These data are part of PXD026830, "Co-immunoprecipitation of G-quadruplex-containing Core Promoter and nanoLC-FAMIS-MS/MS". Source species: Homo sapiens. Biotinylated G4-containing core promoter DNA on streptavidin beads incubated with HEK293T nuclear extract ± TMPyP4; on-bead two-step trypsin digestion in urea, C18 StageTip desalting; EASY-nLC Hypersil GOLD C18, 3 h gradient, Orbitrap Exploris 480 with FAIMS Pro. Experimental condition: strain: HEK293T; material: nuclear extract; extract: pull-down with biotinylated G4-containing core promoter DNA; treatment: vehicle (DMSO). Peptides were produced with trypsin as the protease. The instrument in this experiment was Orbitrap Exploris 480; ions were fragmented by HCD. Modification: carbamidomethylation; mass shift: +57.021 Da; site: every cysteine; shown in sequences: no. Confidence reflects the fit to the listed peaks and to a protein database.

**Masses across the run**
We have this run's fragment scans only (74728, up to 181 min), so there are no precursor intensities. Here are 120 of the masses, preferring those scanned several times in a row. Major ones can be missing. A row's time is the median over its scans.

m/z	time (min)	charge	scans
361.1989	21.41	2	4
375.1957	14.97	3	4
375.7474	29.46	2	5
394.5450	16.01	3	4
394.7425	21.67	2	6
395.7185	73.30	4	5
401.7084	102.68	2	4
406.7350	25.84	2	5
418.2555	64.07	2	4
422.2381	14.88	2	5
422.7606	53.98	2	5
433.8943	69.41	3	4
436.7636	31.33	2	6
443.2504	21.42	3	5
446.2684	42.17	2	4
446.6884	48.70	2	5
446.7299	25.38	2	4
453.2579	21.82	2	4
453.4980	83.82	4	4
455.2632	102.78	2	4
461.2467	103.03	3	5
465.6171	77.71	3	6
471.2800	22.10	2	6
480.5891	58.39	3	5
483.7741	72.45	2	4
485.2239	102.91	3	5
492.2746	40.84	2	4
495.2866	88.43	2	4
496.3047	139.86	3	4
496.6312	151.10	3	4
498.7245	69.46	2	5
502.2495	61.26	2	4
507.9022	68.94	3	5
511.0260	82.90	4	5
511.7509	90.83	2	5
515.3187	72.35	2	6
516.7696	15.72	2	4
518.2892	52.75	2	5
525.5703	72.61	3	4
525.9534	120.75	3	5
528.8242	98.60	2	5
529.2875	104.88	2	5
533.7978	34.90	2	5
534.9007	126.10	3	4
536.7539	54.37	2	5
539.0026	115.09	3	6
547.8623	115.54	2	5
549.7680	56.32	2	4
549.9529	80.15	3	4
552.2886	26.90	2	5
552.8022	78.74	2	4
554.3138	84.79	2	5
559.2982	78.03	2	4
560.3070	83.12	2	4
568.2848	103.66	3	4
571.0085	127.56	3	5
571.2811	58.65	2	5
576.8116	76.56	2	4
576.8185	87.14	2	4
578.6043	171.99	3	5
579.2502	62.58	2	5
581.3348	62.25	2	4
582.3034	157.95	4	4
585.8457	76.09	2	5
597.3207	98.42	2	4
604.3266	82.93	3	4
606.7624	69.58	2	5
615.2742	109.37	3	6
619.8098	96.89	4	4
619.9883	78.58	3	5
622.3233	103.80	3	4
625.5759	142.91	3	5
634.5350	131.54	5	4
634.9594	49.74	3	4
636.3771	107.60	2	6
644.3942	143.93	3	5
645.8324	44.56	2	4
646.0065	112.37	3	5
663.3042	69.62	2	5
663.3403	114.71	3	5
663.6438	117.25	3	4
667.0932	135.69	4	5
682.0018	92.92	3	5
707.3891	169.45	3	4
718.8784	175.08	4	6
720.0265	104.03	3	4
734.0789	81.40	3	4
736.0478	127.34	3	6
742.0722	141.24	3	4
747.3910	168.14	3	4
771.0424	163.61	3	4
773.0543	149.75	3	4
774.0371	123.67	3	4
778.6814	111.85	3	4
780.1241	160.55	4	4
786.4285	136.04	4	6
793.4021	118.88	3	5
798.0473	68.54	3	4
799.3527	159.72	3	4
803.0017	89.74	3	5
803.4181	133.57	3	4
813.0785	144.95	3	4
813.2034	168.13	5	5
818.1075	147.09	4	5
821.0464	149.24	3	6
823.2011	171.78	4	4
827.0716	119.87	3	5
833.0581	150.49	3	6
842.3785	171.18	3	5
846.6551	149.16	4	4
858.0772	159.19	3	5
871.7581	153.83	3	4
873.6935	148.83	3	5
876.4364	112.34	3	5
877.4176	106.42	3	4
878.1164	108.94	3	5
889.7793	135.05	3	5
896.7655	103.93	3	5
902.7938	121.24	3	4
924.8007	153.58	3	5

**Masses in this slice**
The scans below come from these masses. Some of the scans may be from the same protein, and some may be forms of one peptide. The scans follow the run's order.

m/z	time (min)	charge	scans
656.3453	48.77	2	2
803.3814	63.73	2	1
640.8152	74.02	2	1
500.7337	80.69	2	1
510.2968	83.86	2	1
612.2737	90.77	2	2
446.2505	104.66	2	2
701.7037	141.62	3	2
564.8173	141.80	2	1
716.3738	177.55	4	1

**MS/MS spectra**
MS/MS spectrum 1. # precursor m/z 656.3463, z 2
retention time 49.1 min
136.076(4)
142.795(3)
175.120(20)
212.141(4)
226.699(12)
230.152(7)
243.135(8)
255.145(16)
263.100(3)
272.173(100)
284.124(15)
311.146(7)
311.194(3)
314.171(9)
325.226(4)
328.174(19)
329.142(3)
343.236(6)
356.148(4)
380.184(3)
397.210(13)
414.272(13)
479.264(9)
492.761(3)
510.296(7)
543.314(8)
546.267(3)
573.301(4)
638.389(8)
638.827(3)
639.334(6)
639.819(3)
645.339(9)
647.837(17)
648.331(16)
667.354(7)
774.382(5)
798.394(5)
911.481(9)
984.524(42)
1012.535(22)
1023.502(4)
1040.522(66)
Peptide call: NGRPLEMIEPR (prob. 0.99)
Fragment ions: 272.173 (y2), 1040.522 (b9), 984.524 (y8), 175.120 (y1), 328.174 (b3), 647.837 (parent-NH3^2), 255.145 (y2-NH3), 645.339 (y5), 314.171 (y5-H2O^2), 911.481 (b8), 243.135 (internal LE), 311.146 (b3-NH3), 667.354 (b6), 798.394 (b7), 774.382 (y6), 1023.502 (b9-NH3), 492.761 (y8^2)

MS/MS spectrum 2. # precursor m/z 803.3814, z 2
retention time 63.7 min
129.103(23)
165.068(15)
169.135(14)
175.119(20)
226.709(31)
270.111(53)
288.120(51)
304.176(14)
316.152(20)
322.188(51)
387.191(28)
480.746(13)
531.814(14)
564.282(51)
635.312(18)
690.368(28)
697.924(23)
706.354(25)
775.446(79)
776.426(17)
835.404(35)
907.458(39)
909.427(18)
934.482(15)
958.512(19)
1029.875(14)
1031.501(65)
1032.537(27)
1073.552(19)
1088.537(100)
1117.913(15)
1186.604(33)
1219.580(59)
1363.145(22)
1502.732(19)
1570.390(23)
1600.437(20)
Peptide call: ASEVMGPVEAAPEYR (prob. 0.99)
Fragment ions: 1088.537 (y10), 1031.501 (y9), 1219.580 (y11), 270.111 (b3-H2O), 564.282 (y4), 288.120 (b3), 835.404 (y7), 387.191 (b4), 706.354 (y6), 316.152 (internal SEV), 175.119 (y1), 635.312 (y5)

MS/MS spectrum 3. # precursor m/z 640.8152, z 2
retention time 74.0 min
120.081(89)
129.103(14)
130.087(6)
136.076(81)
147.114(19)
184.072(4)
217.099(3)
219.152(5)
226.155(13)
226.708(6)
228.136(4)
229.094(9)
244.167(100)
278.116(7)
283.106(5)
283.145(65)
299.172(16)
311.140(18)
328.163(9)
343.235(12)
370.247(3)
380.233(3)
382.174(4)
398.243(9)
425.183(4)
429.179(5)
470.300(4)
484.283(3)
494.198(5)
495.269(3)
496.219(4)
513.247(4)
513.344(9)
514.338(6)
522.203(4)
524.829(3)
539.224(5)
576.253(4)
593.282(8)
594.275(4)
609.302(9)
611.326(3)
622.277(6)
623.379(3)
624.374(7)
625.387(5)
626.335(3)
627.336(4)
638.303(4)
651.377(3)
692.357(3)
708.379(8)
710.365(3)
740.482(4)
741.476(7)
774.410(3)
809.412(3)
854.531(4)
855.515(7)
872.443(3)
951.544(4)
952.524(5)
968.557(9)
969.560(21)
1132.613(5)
Peptide call: none found

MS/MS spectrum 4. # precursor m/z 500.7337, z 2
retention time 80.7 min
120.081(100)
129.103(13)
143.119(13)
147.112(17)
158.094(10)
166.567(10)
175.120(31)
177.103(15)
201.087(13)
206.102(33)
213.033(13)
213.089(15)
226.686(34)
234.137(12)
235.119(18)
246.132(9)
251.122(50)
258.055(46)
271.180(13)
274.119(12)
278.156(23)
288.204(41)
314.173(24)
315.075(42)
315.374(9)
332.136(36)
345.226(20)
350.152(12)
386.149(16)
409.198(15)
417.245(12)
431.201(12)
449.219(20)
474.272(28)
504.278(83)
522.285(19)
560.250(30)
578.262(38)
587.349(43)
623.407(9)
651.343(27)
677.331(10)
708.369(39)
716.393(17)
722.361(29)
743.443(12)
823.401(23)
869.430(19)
Peptide call: MFAEIMMK (prob. 0.90)
Fragment ions: 120.081 (imm. F), 251.122 (a2), 722.361 (y6), 314.173 (internal AEI), 278.156 (y2), 522.285 (y4), 869.430 (y7), 147.112 (y1), 409.198 (y3), 129.103 (y1-H2O), 350.152 (b3)
Looks chimeric with: HPDVEVDGFSELR (3+, m/z 500.58): 175.120 (y1), 235.119 (b2), 288.204 (y2), 417.245 (y3), 449.219 (b4), 504.278 (y4), 578.262 (b5), 677.331 (b6), 708.369 (y6), 823.401 (y7)

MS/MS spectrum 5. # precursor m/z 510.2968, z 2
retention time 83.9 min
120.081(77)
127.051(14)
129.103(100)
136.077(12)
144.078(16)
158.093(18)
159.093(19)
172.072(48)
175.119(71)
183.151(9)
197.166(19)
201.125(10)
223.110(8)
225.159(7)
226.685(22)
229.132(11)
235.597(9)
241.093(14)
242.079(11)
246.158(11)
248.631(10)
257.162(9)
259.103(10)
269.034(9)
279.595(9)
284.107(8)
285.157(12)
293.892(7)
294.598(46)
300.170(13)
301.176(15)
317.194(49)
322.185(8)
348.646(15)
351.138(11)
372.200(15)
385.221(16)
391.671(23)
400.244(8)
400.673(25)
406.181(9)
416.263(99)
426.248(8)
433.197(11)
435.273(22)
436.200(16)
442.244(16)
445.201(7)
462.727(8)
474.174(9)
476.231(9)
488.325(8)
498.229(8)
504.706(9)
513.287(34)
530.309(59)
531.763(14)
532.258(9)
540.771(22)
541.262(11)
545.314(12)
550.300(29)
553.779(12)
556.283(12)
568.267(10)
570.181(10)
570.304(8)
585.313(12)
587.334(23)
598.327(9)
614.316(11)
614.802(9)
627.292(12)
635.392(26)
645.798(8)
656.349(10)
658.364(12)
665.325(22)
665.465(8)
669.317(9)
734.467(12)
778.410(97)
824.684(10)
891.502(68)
Peptide call: KLLDDLFR (prob. 0.99)
Fragment ions: 778.410 (y6), 120.081 (imm. F), 175.119 (y1), 891.502 (y7), 550.300 (y4), 665.325 (y5), 435.273 (y3), 158.093 (y1-NH3), 322.185 (y2), 225.159 (b2-NH3)

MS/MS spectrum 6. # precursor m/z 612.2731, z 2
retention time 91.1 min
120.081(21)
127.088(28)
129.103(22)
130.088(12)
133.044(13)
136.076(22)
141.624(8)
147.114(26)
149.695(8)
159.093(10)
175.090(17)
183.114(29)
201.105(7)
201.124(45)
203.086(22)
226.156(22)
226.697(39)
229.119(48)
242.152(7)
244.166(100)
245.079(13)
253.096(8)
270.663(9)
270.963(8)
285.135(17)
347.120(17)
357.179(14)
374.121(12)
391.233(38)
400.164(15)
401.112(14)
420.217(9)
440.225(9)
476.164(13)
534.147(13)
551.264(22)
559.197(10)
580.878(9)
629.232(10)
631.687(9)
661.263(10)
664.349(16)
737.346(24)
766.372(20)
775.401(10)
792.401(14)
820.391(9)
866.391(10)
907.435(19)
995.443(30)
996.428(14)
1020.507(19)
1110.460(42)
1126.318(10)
Peptide call: IDESDGTSANSK (prob. 0.90)
Fragment ions: 229.119 (b2), 201.124 (a2), 1110.460 (y11), 995.443 (y10), 147.114 (y1), 129.103 (y1-H2O), 130.088 (y1-NH3), 866.391 (y9)

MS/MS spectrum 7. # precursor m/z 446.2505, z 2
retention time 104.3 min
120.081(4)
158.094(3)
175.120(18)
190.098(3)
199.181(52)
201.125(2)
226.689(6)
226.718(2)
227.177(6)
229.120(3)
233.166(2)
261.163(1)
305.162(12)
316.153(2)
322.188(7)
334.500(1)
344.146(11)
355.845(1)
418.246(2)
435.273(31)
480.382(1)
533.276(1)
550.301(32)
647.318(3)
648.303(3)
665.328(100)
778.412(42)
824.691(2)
Compared with scan 5, this peptide measures about 128.09 Da lighter. The peaks in common include scan 5's y1, y2, y3, y4, y5 and y6.
Peptide call: LLDDLFR (prob. 0.99)
Fragment ions: 665.328 (y5), 199.181 (a2), 778.412 (y6), 550.301 (y4), 435.273 (y3), 175.120 (y1), 305.162 (y2-NH3), 344.146 (internal LDD), 322.188 (y2), 227.177 (b2), 120.081 (imm. F), 647.318 (y5-H2O), 229.120 (internal LD), 158.094 (y1-NH3), 648.303 (y5-NH3), 233.166 (internal LF-CO), 201.125 (internal LD-CO), 418.246 (y3-NH3), 533.276 (y4-NH3), 261.163 (internal LF)

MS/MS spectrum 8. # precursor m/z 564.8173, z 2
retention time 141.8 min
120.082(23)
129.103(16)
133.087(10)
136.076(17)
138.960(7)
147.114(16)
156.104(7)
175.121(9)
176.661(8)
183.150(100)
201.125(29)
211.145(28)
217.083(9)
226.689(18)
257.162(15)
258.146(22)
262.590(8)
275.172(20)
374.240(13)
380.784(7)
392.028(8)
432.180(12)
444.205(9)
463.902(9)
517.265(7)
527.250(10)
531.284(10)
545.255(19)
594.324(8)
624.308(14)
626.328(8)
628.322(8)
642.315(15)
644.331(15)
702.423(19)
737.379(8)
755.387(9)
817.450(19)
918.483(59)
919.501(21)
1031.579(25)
Peptide call: PLTDSQIVQK (prob. 0.99)
Fragment ions: 183.150 (a2), 918.483 (y8), 211.145 (b2), 1031.579 (y9), 258.146 (y2-NH3), 275.172 (y2), 817.450 (y7), 702.423 (y6), 147.114 (y1), 129.103 (y1-H2O), 257.162 (y2-H2O), 642.315 (b6), 624.308 (b6-H2O), 374.240 (y3), 217.083 (internal TD), 755.387 (b7), 737.379 (b7-H2O)

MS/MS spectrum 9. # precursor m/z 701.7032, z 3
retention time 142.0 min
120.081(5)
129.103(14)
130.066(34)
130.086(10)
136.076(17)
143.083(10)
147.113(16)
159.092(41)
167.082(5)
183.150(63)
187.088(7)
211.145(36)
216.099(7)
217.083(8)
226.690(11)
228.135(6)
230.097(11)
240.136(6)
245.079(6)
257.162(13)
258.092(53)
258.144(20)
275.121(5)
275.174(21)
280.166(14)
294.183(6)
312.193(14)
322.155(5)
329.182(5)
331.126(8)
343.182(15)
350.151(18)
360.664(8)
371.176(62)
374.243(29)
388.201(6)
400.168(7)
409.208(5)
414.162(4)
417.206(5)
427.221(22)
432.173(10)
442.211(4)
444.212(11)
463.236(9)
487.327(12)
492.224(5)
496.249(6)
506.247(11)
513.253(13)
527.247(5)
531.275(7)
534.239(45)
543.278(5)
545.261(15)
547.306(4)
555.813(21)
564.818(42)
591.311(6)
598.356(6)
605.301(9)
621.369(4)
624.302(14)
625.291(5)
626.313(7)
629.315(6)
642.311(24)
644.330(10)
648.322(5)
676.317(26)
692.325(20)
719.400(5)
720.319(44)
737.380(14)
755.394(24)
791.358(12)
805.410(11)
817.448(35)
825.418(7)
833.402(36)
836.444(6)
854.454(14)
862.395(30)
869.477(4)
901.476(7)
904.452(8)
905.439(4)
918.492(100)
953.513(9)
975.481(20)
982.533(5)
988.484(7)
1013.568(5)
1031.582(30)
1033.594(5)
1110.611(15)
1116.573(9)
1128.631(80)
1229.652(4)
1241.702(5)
Relative to scan 8, this peptide measures about 974.47 Da heavier. Recurring here: scan 8's y1, y2, y3, y7, y8 and y9.
Peptide call: AAPCIYWLPLTDSQIVQK (prob. 0.99)
Fragment ions: 918.492 (y8), 1128.631 (y10), 371.176 (internal PCI), 534.239 (internal PCIY), 720.319 (internal PCIYW), 564.818 (y10^2), 159.092 (imm. W), 833.402 (internal PCIYWL), 817.448 (y7), 1031.582 (y9), 862.395 (b7), 374.243 (y3), 676.317 (b6), 642.311 (internal PLTDSQ), 427.221 (internal PLTD), 275.174 (y2), 555.813 (y10-H2O^2), 975.481 (b8), 258.144 (y2-NH3), 136.076 (imm. Y), 147.113 (y1), 1110.611 (y10-H2O), 312.193 (internal PLT), 129.103 (y1-H2O), 257.162 (y2-H2O), 513.253 (b5), 487.327 (y4), 444.212 (internal DSQI), 432.173 (internal TDSQ), 130.086 (y1-NH3), 143.083 (b2), 463.236 (internal IYW), 331.126 (internal DSQ), 400.168 (b4), 901.476 (y8-NH3), 240.136 (b3), 294.183 (internal PLT-H2O), 598.356 (y5-NH3), 329.182 (internal SQI), 648.322 (a6), 1013.568 (y9-H2O), 621.369 (y11^2)

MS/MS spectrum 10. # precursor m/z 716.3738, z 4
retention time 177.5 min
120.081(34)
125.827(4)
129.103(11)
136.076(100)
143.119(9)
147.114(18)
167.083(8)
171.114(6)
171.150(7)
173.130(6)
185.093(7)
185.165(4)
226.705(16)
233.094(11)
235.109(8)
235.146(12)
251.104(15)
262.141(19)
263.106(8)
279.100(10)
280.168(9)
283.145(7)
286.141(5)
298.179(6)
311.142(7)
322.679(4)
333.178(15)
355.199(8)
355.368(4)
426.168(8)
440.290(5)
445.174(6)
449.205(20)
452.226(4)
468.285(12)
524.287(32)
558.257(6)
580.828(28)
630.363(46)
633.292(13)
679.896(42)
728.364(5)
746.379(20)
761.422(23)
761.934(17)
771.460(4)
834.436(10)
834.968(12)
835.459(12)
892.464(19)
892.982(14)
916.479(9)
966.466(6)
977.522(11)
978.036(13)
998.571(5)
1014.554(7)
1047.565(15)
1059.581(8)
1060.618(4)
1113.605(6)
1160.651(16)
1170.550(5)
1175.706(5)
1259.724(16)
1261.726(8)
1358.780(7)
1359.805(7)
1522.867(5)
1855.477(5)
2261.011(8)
Peptide call: YDPSIGIYGLDFYVVLGRPGFSIADK (prob. 0.99)
Fragment ions: 136.076 (imm. Y), 630.363 (y12^2), 679.896 (y13^2), 120.081 (imm. F), 524.287 (y10^2), 580.828 (y11^2), 761.422 (y14^2), 449.205 (internal YGLD), 746.379 (b7), 262.141 (y2), 892.464 (y16^2), 147.114 (y1), 1259.724 (y12), 1160.651 (y11), 251.104 (a2), 1047.565 (y10), 333.178 (y3), 633.292 (b6), 834.968 (y15^2), 468.285 (internal PSIGI), 129.103 (y1-H2O), 977.522 (y18^2), 279.100 (b2), 834.436 (y8), 280.168 (internal PSI-H2O), 143.119 (internal IG-CO), 263.106 (internal DF), 167.083 (internal PS-H2O), 426.168 (internal DFY), 235.109 (internal FS), 355.199 (internal PSIG), 283.145 (internal FY-CO), 185.093 (internal PS), 311.142 (internal FY), 1358.780 (y13), 171.114 (internal IG), 445.174 (b4-H2O), 558.257 (b5-H2O), 966.466 (b9), 298.179 (internal PSI), 286.141 (internal GLD), 728.364 (b7-H2O)

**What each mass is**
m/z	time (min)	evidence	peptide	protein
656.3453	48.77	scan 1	NGRPLEMIEPR	RPS16
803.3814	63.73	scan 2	ASEVMGPVEAAPEYR	PRPF31
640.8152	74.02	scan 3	no label	-
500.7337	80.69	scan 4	MFAEIMMK	PRPF31
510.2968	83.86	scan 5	KLLDDLFR	ACIN1
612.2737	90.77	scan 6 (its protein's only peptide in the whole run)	IDESDGTSANSK	CYLC1 (rests on one peptide)
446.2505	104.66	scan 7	LLDDLFR	ACIN1
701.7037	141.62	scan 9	AAPCIYWLPLTDSQIVQK	ACIN1
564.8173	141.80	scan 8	PLTDSQIVQK	ACIN1
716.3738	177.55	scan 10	YDPSIGIYGLDFYVVLGRPGFSIADK	RPL11

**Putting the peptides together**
- Scans 2 and 4: 2 peptides of U4/U6 small nuclear ribonucleoprotein Prp31 (PRPF31, Q8WWY3). These scans cover residues 59-66 and 77-91 of its 499 residues.
- Scans 5, 7, 8 and 9: 4 peptides of Apoptotic chromatin condensation inducer in the nucleus (ACIN1, Q9UKV3). These scans cover residues 1209-1216 and 1220-1237 of its 1341 residues.